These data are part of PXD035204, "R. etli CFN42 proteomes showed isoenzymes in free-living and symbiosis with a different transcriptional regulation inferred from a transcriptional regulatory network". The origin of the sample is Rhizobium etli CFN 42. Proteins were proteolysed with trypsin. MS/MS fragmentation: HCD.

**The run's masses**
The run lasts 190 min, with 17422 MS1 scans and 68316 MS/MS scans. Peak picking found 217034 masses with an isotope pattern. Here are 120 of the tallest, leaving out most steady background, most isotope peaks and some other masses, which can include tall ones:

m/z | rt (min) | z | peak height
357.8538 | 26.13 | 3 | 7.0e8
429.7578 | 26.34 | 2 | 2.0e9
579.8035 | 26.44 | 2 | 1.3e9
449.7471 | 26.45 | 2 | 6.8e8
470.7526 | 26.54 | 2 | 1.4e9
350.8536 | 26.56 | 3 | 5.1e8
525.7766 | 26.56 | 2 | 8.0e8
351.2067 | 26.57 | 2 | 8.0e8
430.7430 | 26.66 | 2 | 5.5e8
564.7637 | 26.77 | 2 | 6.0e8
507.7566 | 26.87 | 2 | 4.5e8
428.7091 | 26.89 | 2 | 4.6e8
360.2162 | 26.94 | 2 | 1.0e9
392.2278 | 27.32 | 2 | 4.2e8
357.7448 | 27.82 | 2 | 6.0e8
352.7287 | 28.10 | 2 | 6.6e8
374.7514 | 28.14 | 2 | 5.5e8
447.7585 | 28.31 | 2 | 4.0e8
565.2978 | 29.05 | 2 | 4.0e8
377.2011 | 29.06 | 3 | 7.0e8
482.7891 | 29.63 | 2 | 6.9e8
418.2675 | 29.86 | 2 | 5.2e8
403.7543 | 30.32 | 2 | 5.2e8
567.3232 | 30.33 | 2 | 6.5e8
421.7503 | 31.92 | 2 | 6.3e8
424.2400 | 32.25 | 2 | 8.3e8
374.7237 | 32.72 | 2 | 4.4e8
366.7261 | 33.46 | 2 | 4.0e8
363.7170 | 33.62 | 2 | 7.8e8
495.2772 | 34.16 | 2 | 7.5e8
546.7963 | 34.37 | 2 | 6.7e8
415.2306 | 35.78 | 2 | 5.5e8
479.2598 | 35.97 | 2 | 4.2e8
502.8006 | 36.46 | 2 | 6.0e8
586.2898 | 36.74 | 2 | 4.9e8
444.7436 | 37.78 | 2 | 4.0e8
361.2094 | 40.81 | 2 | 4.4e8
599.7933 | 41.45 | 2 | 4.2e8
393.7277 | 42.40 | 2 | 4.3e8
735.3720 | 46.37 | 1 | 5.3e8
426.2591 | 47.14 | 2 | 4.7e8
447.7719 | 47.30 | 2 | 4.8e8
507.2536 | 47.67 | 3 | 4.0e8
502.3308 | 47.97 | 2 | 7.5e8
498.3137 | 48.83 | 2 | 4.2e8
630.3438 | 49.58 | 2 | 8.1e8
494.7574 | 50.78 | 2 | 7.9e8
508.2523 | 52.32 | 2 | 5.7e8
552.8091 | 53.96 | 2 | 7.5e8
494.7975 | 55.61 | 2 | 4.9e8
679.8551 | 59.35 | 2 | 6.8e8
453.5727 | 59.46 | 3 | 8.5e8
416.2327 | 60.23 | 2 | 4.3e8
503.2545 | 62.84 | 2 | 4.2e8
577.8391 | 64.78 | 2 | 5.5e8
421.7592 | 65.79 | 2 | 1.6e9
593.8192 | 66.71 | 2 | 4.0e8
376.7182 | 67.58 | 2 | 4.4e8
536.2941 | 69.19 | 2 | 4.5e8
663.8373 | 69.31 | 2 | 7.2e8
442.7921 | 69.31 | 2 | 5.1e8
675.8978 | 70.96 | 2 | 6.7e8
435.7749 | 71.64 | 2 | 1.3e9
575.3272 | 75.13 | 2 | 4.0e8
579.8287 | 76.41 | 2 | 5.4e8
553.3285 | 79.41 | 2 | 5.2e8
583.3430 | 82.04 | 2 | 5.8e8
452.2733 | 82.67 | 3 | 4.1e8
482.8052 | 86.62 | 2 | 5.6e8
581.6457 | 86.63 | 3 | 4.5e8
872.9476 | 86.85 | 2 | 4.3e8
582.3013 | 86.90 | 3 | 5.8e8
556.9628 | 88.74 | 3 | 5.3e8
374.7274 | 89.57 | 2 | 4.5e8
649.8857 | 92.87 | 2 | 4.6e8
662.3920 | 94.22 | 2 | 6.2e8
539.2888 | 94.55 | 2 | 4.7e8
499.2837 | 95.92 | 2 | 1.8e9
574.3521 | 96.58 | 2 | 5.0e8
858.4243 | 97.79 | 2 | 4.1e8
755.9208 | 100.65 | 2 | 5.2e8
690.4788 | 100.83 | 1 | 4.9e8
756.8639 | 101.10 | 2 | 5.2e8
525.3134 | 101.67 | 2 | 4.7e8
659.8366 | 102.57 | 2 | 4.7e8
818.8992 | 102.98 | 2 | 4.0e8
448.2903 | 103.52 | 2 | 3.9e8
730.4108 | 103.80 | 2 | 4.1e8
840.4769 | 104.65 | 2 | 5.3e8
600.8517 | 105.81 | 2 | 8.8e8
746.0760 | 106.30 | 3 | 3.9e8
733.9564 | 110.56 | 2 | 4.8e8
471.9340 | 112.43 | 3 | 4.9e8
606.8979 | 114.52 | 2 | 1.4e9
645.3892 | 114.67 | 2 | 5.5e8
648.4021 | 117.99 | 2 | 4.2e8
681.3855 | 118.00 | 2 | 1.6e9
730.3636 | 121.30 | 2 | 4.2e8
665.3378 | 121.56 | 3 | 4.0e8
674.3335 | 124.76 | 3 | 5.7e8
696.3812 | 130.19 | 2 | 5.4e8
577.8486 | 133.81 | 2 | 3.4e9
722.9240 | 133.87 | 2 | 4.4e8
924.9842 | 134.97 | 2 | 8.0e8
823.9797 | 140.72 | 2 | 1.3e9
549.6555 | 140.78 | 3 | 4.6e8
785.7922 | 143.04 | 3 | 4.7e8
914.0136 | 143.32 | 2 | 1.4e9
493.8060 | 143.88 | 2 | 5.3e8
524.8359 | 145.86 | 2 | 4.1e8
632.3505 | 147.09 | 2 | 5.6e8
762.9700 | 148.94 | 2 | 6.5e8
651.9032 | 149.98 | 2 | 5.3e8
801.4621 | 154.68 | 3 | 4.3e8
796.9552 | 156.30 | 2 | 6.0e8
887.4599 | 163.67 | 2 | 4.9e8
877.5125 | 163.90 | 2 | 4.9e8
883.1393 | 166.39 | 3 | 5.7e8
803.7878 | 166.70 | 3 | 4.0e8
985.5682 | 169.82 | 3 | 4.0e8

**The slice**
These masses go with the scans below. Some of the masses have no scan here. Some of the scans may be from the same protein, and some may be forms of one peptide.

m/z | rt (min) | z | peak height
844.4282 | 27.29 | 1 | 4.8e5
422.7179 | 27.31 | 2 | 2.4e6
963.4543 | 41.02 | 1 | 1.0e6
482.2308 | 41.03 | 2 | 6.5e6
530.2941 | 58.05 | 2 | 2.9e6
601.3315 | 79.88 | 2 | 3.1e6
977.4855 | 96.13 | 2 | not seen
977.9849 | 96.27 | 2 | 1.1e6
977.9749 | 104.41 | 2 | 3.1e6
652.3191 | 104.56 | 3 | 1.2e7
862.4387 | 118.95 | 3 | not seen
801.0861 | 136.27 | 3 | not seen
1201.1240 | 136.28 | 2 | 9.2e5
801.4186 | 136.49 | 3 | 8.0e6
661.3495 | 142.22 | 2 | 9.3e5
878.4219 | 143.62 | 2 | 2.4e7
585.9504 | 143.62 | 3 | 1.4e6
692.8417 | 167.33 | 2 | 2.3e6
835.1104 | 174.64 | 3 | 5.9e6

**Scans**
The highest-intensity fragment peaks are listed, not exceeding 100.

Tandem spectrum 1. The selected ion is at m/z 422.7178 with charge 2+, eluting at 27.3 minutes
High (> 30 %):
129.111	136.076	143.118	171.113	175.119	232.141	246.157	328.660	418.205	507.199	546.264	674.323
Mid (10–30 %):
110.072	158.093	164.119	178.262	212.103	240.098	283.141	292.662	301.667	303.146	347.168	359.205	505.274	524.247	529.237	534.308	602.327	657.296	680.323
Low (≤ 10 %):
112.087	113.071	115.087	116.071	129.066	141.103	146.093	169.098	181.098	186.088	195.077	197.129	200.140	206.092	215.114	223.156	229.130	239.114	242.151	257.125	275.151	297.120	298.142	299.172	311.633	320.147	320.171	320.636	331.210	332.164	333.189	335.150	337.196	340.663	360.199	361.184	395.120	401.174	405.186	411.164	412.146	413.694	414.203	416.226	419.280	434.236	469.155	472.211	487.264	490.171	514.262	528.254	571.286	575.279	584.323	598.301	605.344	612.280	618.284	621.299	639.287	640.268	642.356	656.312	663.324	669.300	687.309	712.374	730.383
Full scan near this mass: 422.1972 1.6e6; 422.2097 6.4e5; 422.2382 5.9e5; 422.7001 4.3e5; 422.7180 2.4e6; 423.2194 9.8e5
Putative IDs:
#1 GLQQGDAR (99%)
Protein: Transport secretion system IV, VirB10 protein (virB10a, Q2K2E3)
Ion assignments:
imm. R-NH3 112.087
a2 143.118
y1-NH3 158.093
b2 171.113
y1 175.119
y2-NH3 229.130
y2 246.157
b3 299.172
y6-H2O++ 328.660
y3 361.184
prec-NH3++ 414.203
y4 418.205
y5-H2O 528.254
y5-NH3 529.237
y5 546.264
y6-H2O 656.312
y6-NH3 657.296
y6 674.323
Likely co-fragmented peptide: LGAPAGTTR, charge 2, m/z 422.24; its peaks: b3 242.151, y4 434.236, y5 505.274, y6 602.327, y8 730.383

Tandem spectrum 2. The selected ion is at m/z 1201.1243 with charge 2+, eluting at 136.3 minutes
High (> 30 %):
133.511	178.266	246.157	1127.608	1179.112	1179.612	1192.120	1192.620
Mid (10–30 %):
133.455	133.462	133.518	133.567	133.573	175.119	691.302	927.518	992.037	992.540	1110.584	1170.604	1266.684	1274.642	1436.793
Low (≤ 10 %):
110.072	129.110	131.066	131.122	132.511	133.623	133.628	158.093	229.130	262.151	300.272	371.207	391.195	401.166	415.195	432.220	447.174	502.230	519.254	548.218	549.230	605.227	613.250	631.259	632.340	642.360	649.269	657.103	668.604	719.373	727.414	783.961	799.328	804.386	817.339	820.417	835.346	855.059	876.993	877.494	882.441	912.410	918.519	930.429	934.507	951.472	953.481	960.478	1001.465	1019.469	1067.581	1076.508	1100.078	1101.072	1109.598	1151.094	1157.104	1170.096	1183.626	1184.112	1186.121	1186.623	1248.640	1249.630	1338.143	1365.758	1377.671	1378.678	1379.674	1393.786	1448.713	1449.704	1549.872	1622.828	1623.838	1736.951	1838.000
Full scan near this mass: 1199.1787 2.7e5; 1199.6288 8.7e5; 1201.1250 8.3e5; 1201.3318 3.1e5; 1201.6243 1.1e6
Putative IDs:
#1 TTSEETWIAVRPPLTSISGEAR (99%)
Protein: Dihydrodipicolinate synthase protein (dapAf1, Q2JZJ9)
Ion assignments:
y1-NH3 158.093
y1 175.119
y2-NH3 229.130
y2 246.157
internal WIA 371.207
b4-H2O 401.166
y4-NH3 415.195
y4 432.220
internal TSEE 447.174
y5-NH3 502.230
y5 519.254
b5 548.218
b6-H2O 631.259
y6 632.340
y12++ 642.360
b6 649.269
y7 719.373
y14++ 727.414
y15++ 783.961
b7-H2O 817.339
y8 820.417
b7 835.346
y16++ 876.993
y17-H2O++ 918.519
y17++ 927.518
b8-H2O 930.429
y18++ 992.037
y18++ isotope 992.540
b9-H2O 1001.465
b9 1019.469
y20++ 1100.078
y11-H2O 1109.598
y11-NH3 1110.584
y11 1127.608
prec-H2O++ 1192.120
prec-NH3++ 1192.620
y12-NH3 1266.684
b11 1274.642
y13-NH3 1365.758
y14-NH3 1436.793
y15-NH3 1549.872

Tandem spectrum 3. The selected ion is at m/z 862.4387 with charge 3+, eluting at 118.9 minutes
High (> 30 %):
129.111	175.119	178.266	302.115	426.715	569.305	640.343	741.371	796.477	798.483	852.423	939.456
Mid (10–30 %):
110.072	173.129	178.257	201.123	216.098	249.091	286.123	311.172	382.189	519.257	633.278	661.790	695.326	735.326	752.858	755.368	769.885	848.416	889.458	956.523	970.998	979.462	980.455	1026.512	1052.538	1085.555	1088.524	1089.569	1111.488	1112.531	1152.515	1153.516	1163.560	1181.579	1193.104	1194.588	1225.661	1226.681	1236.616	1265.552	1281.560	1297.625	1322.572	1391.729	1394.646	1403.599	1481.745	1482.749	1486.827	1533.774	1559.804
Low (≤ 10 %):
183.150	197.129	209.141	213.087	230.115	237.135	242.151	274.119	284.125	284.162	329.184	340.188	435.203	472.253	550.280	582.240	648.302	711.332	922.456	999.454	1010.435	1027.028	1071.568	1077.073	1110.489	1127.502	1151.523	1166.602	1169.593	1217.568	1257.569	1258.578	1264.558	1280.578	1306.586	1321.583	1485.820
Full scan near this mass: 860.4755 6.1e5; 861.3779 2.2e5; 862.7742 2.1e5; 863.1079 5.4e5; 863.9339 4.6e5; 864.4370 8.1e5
Putative IDs:
#1 ISTNTQPFHPAPIEISPDAPPAER (99%)
Protein: Transport secretion system IV, VirB10 protein (virB10a, Q2K2E3)
Ion assignments:
imm. H 110.072
a2 173.129
y1 175.119
b2 201.123
internal PDA 284.125
b3-H2O 284.162
internal PIE 340.188
internal PFH 382.189
y8++ 426.715
y4 472.253
internal PFHPA 550.280
y5 569.305
y6 640.343
y7 755.368
y8 852.423
y9 939.456
y18++ 970.998
b9 1026.512
y10 1052.538
y20++ 1085.555
y11-H2O 1163.560
a11 1166.602
y11 1181.579
y22++ 1193.104
b11 1194.588
y23++ 1236.616
y13 1391.729
b14 1533.774
y15 1559.804

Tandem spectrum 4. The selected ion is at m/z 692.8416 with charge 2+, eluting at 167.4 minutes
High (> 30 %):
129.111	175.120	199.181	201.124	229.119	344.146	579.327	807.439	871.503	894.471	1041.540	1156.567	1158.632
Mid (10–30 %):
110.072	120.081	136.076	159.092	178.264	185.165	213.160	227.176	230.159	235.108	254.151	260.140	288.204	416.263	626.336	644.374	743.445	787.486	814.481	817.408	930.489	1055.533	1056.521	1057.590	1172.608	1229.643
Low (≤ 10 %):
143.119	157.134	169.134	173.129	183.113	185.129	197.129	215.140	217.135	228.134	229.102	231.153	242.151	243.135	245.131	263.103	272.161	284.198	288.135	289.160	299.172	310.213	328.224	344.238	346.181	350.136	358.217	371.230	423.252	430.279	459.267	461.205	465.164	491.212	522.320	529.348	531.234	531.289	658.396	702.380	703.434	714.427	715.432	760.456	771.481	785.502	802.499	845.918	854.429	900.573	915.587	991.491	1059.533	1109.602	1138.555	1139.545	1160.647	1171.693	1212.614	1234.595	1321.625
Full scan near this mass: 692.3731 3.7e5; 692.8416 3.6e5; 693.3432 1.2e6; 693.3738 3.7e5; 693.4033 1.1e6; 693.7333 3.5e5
Putative IDs:
#1 DLDFSDIYQLR (99%)
Protein: Transport secretion system IV, VirB10 protein (virB10a, Q2K2E3)
Ion assignments:
imm. F 120.081
imm. Y 136.076
y1 175.120
a2 201.124
b2 229.119
y2 288.204
b3 344.146
internal DFS 350.136
y3 416.263
internal DFSD 465.164
b4 491.212
y4 579.327
y6 807.439
y7 894.471
y8 1041.540
y9-H2O 1138.555
y9-NH3 1139.545
y9 1156.567

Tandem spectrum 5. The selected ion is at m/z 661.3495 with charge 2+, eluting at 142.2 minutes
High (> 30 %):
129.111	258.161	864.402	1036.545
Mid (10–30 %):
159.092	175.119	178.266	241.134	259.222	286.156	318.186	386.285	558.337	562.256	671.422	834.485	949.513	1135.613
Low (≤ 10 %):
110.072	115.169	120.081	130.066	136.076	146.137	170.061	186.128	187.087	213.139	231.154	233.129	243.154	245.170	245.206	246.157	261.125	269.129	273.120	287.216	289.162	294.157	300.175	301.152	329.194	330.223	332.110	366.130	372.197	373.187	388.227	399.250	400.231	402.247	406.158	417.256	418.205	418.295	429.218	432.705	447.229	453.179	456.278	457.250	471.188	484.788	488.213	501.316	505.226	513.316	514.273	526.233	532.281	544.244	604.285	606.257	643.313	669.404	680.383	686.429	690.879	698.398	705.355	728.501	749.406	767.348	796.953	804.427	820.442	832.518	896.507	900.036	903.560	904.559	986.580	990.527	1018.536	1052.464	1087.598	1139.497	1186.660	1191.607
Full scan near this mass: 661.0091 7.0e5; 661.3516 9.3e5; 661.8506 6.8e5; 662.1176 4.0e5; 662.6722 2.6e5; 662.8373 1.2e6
Putative IDs:
#1 WVSDYIGVIGGR (99%)
Protein: Spermidine/putrescine ABC transporter, substrate-binding protein (RHE_CH03660, Q2K421)
Ion assignments:
imm. Y 136.076
imm. W 159.092
y1 175.119
a2 258.161
b2 286.156
y3 289.162
internal SDY 366.130
b3 373.187
y4 402.247
b4 488.213
y5 501.316
y6 558.337
y7 671.422
y8 834.485
y9 949.513
y10-H2O 1018.536
y10 1036.545
y11 1135.613

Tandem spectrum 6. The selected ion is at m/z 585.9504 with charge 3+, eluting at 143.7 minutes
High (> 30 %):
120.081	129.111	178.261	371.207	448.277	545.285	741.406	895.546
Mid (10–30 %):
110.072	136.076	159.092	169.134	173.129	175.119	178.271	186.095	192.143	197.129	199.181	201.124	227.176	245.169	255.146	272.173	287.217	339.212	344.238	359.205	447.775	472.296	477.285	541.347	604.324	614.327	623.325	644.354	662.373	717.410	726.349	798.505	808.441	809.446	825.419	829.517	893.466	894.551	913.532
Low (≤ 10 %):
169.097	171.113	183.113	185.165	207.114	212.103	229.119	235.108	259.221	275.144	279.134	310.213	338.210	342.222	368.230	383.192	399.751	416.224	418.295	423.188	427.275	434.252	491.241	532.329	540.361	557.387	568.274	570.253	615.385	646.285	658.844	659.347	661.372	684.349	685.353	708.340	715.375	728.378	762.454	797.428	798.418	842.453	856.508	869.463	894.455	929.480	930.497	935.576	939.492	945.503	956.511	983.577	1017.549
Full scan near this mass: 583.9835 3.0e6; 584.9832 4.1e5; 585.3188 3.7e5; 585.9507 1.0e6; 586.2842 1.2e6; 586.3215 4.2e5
Putative IDs:
#1 ISFGDGSYSTPVWSPR (99%)
Protein: Tol-Pal system protein TolB (tolB, Q2K4L8)
Ion assignments:
imm. F 120.081
imm. Y 136.076
imm. W 159.092
a2 173.129
y1 175.119
b2-H2O 183.113
b2 201.124
y2-NH3 255.146
y2 272.173
y3 359.205
y6++ 371.207
y4 545.285
y5 644.354
b7-H2O 646.285
y6 741.406
y7 842.453
y8 929.480

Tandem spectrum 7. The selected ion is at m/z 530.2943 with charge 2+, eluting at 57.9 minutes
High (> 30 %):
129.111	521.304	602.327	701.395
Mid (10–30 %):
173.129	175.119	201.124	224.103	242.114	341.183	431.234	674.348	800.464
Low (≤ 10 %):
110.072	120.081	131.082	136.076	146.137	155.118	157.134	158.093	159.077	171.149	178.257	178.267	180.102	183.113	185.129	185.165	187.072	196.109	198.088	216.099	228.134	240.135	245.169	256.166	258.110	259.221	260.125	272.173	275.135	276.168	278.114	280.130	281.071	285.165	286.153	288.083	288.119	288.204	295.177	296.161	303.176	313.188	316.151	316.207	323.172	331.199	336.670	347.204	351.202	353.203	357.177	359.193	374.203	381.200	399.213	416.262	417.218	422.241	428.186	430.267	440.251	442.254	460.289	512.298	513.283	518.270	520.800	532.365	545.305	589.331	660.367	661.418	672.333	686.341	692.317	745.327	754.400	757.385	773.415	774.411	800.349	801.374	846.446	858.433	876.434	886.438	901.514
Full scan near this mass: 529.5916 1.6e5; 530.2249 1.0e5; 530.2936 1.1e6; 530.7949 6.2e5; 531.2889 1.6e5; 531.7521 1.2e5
Putative IDs:
#1 GTTVVGEIQR (99%)
Protein: Transport secretion system IV, VirB10 protein (virB10a, Q2K2E3)
Ion assignments:
a2 131.082
y1-NH3 158.093
b2 159.077
internal TV-CO 173.129
y1 175.119
internal TV-H2O 183.113
internal GE 187.072
internal TV 201.124
b3-H2O 242.114
internal VVG 256.166
b3 260.125
y2-H2O 285.165
y2-NH3 286.153
y2 303.176
a4 331.199
b4-H2O 341.183
y6++ 351.202
b4 359.193
y3 416.262
b5-H2O 440.251
y8-H2O++ 442.254
y4 545.305
y5 602.327
y6 701.395
y7 800.464
y8 901.514

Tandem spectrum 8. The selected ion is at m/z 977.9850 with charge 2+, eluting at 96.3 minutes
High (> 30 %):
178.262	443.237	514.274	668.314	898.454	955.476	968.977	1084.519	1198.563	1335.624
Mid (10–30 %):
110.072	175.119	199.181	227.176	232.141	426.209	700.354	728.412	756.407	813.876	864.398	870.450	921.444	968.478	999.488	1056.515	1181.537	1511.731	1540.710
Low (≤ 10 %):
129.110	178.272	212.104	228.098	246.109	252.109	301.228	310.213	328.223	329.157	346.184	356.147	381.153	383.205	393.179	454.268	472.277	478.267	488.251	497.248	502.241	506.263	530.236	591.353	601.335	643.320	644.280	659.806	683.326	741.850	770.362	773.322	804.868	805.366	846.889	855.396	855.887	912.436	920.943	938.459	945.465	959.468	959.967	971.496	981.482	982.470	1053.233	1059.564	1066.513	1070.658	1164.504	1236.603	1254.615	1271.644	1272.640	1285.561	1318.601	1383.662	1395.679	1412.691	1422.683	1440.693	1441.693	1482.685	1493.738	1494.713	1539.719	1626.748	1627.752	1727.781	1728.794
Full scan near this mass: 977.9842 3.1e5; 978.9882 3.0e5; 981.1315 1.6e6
Putative IDs:
#1 ILTSGFHNEGPTWAPNGR isolated at M+1 (99%)
Protein: Tol-Pal system protein TolB (tolB, Q2K4L8)
Ion assignments:
imm. H 110.072
y1 175.119
a2 199.181
internal PN 212.104
b2 227.176
internal TSG-H2O 228.098
y2 232.141
internal TSG 246.109
internal HN 252.109
b3-H2O 310.213
b3 328.223
y3-NH3 329.157
y3 346.184
internal HNE 381.153
internal TSGF 393.179
y4-NH3 426.209
y4 443.237
b5-H2O 454.268
b5 472.277
y5-NH3 497.248
y5 514.274
b6-H2O 601.335
y12-NH3++ 659.806
y12++ 668.314
y6-NH3 683.326
y6 700.354
a7 728.412
y13++ 741.850
b7 756.407
y14++ 770.362
y15-H2O++ 804.868
y15-NH3++ 805.366
y15++ 813.876
y16-H2O++ 855.396
y16-NH3++ 855.887
y16++ 864.398
b8 870.450
y8 898.454
y17-NH3++ 912.436
y17++ 920.943
y17++ isotope 921.444
y9 955.476
prec-H2O++ 968.478
prec-NH3++ 968.977
a9 971.496
b9-H2O 981.482
b9-NH3 982.470
b9 999.488
b10 1056.515
y10-H2O 1066.513
y10 1084.519
y11-NH3 1181.537
y11 1198.563
b12-H2O 1236.603
b12 1254.615
y12-NH3 1318.601
y12 1335.624
a13 1412.691
b13-H2O 1422.683
b13 1440.693
b13 isotope 1441.693
y13 1482.685
b14-NH3 1494.713
b14 1511.731
y14 1539.719
y14 isotope 1540.710
y15 1626.748
y15 isotope 1627.752
y16 1727.781
y16 isotope 1728.794

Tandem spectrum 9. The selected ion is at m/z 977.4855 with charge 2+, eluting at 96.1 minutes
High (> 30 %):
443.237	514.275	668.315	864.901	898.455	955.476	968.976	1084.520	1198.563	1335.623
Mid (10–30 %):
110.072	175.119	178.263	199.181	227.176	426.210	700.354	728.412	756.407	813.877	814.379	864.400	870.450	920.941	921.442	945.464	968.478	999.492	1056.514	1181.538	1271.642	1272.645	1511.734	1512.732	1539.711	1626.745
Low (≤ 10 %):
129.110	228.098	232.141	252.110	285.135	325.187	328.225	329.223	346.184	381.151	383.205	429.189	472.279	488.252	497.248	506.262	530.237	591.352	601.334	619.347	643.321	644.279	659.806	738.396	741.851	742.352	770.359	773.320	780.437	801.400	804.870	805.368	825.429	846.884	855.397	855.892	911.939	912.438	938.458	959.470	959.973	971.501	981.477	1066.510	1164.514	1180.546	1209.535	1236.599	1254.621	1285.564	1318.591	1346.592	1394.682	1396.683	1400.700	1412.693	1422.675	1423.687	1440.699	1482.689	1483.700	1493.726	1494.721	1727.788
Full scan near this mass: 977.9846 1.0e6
Putative IDs:
#1 ILTSGFHNEGPTWAPNGR (99%)
Protein: Tol-Pal system protein TolB (tolB, Q2K4L8)
Ion assignments:
imm. H 110.072
y1 175.119
a2 199.181
b2 227.176
y2 232.141
internal HN 252.110
internal FH 285.135
b3 328.225
y3 346.184
internal HNE 381.151
y4-NH3 426.210
internal SGFH 429.189
y4 443.237
b5 472.279
y5-NH3 497.248
y5 514.275
a6 591.352
b6-H2O 601.334
b6 619.347
y12-NH3++ 659.806
y12++ 668.315
y6 700.354
a7 728.412
b7-H2O 738.396
y13++ 741.851
y13++ isotope 742.352
b7 756.407
y14++ 770.359
y7 801.400
y15-H2O++ 804.870
y15-NH3++ 805.368
y15++ 813.877
y15++ isotope 814.379
y16-H2O++ 855.397
y16-NH3++ 855.892
y16++ 864.400
y16++ isotope 864.901
b8 870.450
y8 898.455
y17-H2O++ 911.939
y17-NH3++ 912.438
y17++ 920.941
y17++ isotope 921.442
y9-NH3 938.458
y9 955.476
prec-H2O++ 968.478
prec-NH3++ 968.976
a9 971.501
b9-H2O 981.477
b9 999.492
b10 1056.514
y10-H2O 1066.510
y10 1084.520
y11-H2O 1180.546
y11-NH3 1181.538
y11 1198.563
b12-H2O 1236.599
b12 1254.621
y12-NH3 1318.591
y12 1335.623
a13 1412.693
b13-H2O 1422.675
b13-H2O isotope 1423.687
b13 1440.699
y13 1482.689
y13 isotope 1483.700
b14-H2O 1493.726
b14-H2O isotope 1494.721
b14 1511.734
b14 isotope 1512.732
y14 1539.711
y15 1626.745
y16 1727.788

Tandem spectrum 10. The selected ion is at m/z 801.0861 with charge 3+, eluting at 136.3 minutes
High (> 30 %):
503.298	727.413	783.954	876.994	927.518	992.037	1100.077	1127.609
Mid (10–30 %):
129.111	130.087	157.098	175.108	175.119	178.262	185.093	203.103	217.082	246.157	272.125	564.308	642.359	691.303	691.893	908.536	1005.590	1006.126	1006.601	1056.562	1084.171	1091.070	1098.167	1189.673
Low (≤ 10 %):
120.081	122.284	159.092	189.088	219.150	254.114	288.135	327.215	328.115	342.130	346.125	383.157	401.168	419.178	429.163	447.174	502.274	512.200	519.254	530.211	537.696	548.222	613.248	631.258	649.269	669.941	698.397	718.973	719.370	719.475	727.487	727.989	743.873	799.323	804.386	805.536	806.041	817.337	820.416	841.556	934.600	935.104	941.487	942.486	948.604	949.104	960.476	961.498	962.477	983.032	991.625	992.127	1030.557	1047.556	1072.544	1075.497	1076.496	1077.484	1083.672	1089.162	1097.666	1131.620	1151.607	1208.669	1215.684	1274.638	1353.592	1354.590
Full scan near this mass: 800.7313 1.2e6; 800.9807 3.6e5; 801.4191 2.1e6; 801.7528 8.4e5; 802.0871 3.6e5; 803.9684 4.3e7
The same neutral mass as scan 2, at another charge and at about the same time. Recurring here: scan 2's y11, y12++, y14++, y15++, y16++, y17++, y18++ and y20++.
Putative IDs:
#1 TTSEETWIAVRPPLTSISGEAR (99%)
Protein: Dihydrodipicolinate synthase protein (dapAf1, Q2JZJ9)
Ion assignments:
imm. W 159.092
a2 175.108
y1 175.119
b2-H2O 185.093
internal TS 189.088
b2 203.103
internal SE 217.082
y2 246.157
b3-H2O 272.125
internal TW 288.135
internal AVR 327.215
internal SEE-H2O 328.115
internal SEE 346.125
b4-H2O 401.168
b4 419.178
internal TSEE 447.174
y5 519.254
b5-H2O 530.211
b5 548.222
y11++ 564.308
b6-H2O 631.258
y12++ 642.359
b6 649.269
y13++ 691.893
y7 719.370
y14++ 727.413
y15++ 783.954
b7-H2O 817.337
y8 820.416
y16++ 876.994
y17++ 927.518
y18-H2O++ 983.032
y18++ 992.037
y10 1030.557
y19-H2O++ 1047.556
y19++ 1056.562
y20-H2O++ 1091.070
y20++ 1100.077
y11 1127.609
b11 1274.638

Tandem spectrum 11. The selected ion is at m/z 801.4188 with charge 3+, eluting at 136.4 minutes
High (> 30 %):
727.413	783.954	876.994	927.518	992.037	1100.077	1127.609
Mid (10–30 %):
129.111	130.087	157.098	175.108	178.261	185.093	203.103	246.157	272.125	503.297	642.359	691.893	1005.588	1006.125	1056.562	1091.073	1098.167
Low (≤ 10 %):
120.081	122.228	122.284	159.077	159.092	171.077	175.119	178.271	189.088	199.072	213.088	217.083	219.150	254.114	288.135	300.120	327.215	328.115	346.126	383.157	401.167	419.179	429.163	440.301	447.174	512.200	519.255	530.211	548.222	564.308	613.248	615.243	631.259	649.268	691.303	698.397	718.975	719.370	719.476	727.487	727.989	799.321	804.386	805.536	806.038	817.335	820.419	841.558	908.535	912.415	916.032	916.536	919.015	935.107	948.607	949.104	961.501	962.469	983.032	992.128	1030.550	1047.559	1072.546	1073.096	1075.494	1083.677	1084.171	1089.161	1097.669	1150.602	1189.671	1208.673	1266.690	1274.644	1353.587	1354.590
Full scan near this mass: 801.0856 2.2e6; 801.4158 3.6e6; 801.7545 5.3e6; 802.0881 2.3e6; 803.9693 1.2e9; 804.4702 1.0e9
Putative IDs:
#1 TTSEETWIAVRPPLTSISGEAR isolated at M+1 (99%)
Protein: Dihydrodipicolinate synthase protein (dapAf1, Q2JZJ9)
Ion assignments:
imm. W 159.092
internal TS-H2O 171.077
a2 175.108
y1 175.119
b2-H2O 185.093
internal TS 189.088
internal SE-H2O 199.072
b2 203.103
internal SE 217.083
y2 246.157
b3-H2O 272.125
internal TW 288.135
internal AVR 327.215
internal SEE-H2O 328.115
internal SEE 346.126
b4-H2O 401.167
b4 419.179
internal IAVR 440.301
internal TSEE 447.174
y5 519.255
b5-H2O 530.211
b5 548.222
y11++ 564.308
b6-H2O 631.259
y12++ 642.359
b6 649.268
y13++ 691.893
y7 719.370
y14++ 727.413
y15++ 783.954
b7-H2O 817.335
y8 820.419
y16++ 876.994
y17++ 927.518
y18-H2O++ 983.032
y18++ 992.037
y10 1030.550
y19-H2O++ 1047.559
y19++ 1056.562
y20-H2O++ 1091.073
y20++ 1100.077
y11 1127.609
y21++ 1150.602
y12-NH3 1266.690
b11 1274.644

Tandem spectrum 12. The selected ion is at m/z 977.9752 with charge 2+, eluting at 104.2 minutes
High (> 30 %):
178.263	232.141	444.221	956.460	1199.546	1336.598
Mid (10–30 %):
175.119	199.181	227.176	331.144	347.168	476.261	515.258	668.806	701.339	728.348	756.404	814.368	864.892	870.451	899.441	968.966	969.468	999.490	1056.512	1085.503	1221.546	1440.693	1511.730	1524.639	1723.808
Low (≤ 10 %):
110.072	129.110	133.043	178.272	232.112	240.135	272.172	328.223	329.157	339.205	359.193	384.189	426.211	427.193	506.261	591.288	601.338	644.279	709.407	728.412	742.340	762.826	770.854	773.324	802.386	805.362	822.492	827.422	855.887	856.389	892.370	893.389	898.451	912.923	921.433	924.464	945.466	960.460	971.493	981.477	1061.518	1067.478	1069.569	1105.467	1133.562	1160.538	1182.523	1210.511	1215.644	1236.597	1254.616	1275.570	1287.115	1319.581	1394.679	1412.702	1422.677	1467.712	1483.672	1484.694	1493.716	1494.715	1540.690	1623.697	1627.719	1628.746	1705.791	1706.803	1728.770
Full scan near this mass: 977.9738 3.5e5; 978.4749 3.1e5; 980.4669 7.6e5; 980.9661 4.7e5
Against scan 9, the neutral mass is about 0.98 Da heavier. Recurring here: that scan's b8, b9, b10, b12, b13, b14, y1 and y2. Moved by the same mass: that scan's y3 to 347.168, y4 to 444.221, y5 to 515.258, y6 to 701.339, y7 to 802.386.
Putative IDs:
#1 ILTSGFHNEGPTWAPN(deam)GR (99%)
Protein: Tol-Pal system protein TolB (tolB, Q2K4L8)
Ion assignments:
imm. H 110.072
y1 175.119
a2 199.181
b2 227.176
y2 232.141
b3 328.223
y3-H2O 329.157
y3 347.168
internal LTSG 359.193
y4-H2O 426.211
y4-NH3 427.193
y4 444.221
y5 515.258
b6-H2O 601.338
y12++ 668.806
y6 701.339
a7 728.412
y13++ 742.340
b7 756.404
y14++ 770.854
y7 802.386
y15-H2O++ 805.362
y15++ 814.368
y16-H2O++ 855.887
y16-H2O++ isotope 856.389
y16++ 864.892
b8 870.451
y8 899.441
y17-NH3++ 912.923
y17++ 921.433
y9 956.460
prec-H2O++ 968.966
prec-NH3++ 969.468
a9 971.493
b9-H2O 981.477
b9 999.490
b10 1056.512
y10 1085.503
y11-NH3 1182.523
y11 1199.546
b12-H2O 1236.597
b12 1254.616
y12-NH3 1319.581
y12 1336.598
a13 1412.702
b13-H2O 1422.677
b13 1440.693
y13 1483.672
b14-H2O 1493.716
b14-NH3 1494.715
b14 1511.730
y14 1540.690
y15 1627.719
b16-H2O 1705.791
b16-H2O isotope 1706.803
b16 1723.808
y16 1728.770

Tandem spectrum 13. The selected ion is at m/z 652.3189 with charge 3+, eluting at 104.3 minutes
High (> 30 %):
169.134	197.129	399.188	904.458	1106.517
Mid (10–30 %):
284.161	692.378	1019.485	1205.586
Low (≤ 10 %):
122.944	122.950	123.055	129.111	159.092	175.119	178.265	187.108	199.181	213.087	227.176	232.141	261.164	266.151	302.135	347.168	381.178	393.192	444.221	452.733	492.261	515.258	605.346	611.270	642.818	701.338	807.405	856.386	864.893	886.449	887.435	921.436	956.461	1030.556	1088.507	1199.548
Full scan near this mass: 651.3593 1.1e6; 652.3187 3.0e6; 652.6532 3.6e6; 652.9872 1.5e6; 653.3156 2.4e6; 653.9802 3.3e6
The same neutral mass as scan 12, in a different charge state and at about the same time. Recurring here: that scan's y3, y4, y5, y6, y9, y11, y16++ and y17++.
Putative IDs:
#1 ILTSGFHNEGPTWAPN(deam)GR (90%)
Protein: Tol-Pal system protein TolB (tolB, Q2K4L8)
Ion assignments:
imm. W 159.092
y1 175.119
a2 199.181
b2 227.176
y2 232.141
y3 347.168
y4 444.221
y5 515.258
y6 701.338
y16-NH3++ 856.386
y16++ 864.893
y17++ 921.436
y9 956.461
y11 1199.548

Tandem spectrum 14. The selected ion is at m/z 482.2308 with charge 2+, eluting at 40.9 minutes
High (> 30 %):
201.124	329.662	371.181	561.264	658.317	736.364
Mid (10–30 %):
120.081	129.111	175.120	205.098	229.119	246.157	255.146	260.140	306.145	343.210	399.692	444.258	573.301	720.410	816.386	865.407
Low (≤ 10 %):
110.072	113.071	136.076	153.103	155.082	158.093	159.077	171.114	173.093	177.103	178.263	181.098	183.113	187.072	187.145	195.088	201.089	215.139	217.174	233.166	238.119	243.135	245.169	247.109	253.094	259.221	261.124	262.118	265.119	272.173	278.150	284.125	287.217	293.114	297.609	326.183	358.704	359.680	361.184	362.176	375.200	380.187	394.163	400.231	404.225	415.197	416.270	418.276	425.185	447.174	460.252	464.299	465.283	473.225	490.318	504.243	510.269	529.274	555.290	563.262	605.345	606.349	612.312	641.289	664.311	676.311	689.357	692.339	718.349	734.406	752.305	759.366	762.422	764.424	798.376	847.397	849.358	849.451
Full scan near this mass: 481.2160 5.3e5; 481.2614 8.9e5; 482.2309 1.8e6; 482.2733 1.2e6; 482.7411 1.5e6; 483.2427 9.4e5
Putative IDs:
#1 FGTPGEEAR (99%)
Protein: Alanine--tRNA ligase (alaS1, Q2K9B7)
Ion assignments:
imm. F 120.081
internal PG 155.082
y1-NH3 158.093
internal GT 159.077
internal EA-CO 173.093
y1 175.120
a2 177.103
internal GE 187.072
internal EA 201.089
b2 205.098
y2 246.157
a3 278.150
internal PGE 284.125
b3 306.145
y6++ 329.662
y7-H2O++ 371.181
y3 375.200
y7++ 380.187
y8-H2O++ 399.692
prec-H2O++ 473.225
y4 504.243
y5 561.264
y6-NH3 641.289
y6 658.317
y7 759.366
y8-H2O 798.376
y8 816.386

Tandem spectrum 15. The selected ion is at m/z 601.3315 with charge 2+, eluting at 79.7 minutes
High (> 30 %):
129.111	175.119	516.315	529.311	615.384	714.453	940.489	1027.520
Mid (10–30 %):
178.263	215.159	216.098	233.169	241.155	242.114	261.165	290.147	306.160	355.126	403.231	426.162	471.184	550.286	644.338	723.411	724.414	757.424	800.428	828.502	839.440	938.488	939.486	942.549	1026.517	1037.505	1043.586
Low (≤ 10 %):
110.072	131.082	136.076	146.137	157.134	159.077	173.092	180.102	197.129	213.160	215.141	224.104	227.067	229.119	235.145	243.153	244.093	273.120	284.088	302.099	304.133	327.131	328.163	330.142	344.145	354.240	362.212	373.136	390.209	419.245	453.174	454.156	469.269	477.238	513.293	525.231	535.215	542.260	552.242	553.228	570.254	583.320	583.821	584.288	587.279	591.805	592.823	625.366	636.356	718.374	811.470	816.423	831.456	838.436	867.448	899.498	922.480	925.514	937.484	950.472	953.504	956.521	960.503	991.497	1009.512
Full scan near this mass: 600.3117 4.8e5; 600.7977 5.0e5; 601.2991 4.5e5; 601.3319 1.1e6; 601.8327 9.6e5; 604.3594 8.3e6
Putative IDs:
#1 GTTNNVVLLDR (99%)
Protein: Transport secretion system IV, VirB10 protein (virB10a, Q2K2E3)
Ion assignments:
a2 131.082
b2 159.077
y1 175.119
b3-H2O 242.114
y2-NH3 273.120
y2 290.147
internal NNV 328.163
internal TNN 330.142
y3 403.231
b5-NH3 471.184
y9-H2O++ 513.293
y4 516.315
b6-NH3 570.254
b6 587.279
prec-NH3++ 592.823
y5 615.384
y6 714.453
y7-NH3 811.470
y7 828.502
y8-NH3 925.514
y9 1043.586

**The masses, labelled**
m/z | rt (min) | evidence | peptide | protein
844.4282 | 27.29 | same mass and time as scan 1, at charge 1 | GLQQGDAR | virB10a
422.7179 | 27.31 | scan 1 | GLQQGDAR | virB10a
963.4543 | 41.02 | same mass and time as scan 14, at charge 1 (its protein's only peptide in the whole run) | FGTPGEEAR | alaS1 (rests on one peptide)
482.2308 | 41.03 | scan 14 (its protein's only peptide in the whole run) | FGTPGEEAR | alaS1 (rests on one peptide)
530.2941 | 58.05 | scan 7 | GTTVVGEIQR | virB10a
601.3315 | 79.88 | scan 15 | GTTNNVVLLDR | virB10a
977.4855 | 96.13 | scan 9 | ILTSGFHNEGPTWAPNGR | tolB
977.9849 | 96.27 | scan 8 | ILTSGFHNEGPTWAPNGR isolated at M+1 | tolB
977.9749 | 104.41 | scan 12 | ILTSGFHNEGPTWAPN(deam)GR | tolB
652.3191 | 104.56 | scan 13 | ILTSGFHNEGPTWAPN(deam)GR | tolB
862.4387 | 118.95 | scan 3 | ISTNTQPFHPAPIEISPDAPPAER | virB10a
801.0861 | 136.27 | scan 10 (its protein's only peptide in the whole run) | TTSEETWIAVRPPLTSISGEAR | dapAf1 (rests on one peptide)
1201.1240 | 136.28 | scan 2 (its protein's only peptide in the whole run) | TTSEETWIAVRPPLTSISGEAR | dapAf1 (rests on one peptide)
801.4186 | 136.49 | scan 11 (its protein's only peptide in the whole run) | TTSEETWIAVRPPLTSISGEAR isolated at M+1 | dapAf1 (rests on one peptide)
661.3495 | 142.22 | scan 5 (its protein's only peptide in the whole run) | WVSDYIGVIGGR | Spermidine/putrescine ABC transporter, substrate-binding protein (Q2K421) (rests on one peptide)
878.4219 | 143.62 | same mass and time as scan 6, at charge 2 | ISFGDGSYSTPVWSPR | tolB
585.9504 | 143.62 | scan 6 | ISFGDGSYSTPVWSPR | tolB
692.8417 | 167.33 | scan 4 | DLDFSDIYQLR | virB10a
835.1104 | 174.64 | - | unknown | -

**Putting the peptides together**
- Scans 1, 3, 4, 7 and 15: 5 peptides of Transport secretion system IV, VirB10 protein (virB10a, Q2K2E3). These scans cover residues 66-89, 204-232 and 344-354 of its 367 residues.
- Scans 6, 8, 9, 12 and 13: 2 peptides of Tol-Pal system protein TolB (tolB, Q2K4L8). These scans cover residues 331-346 and 374-391 of its 436 residues.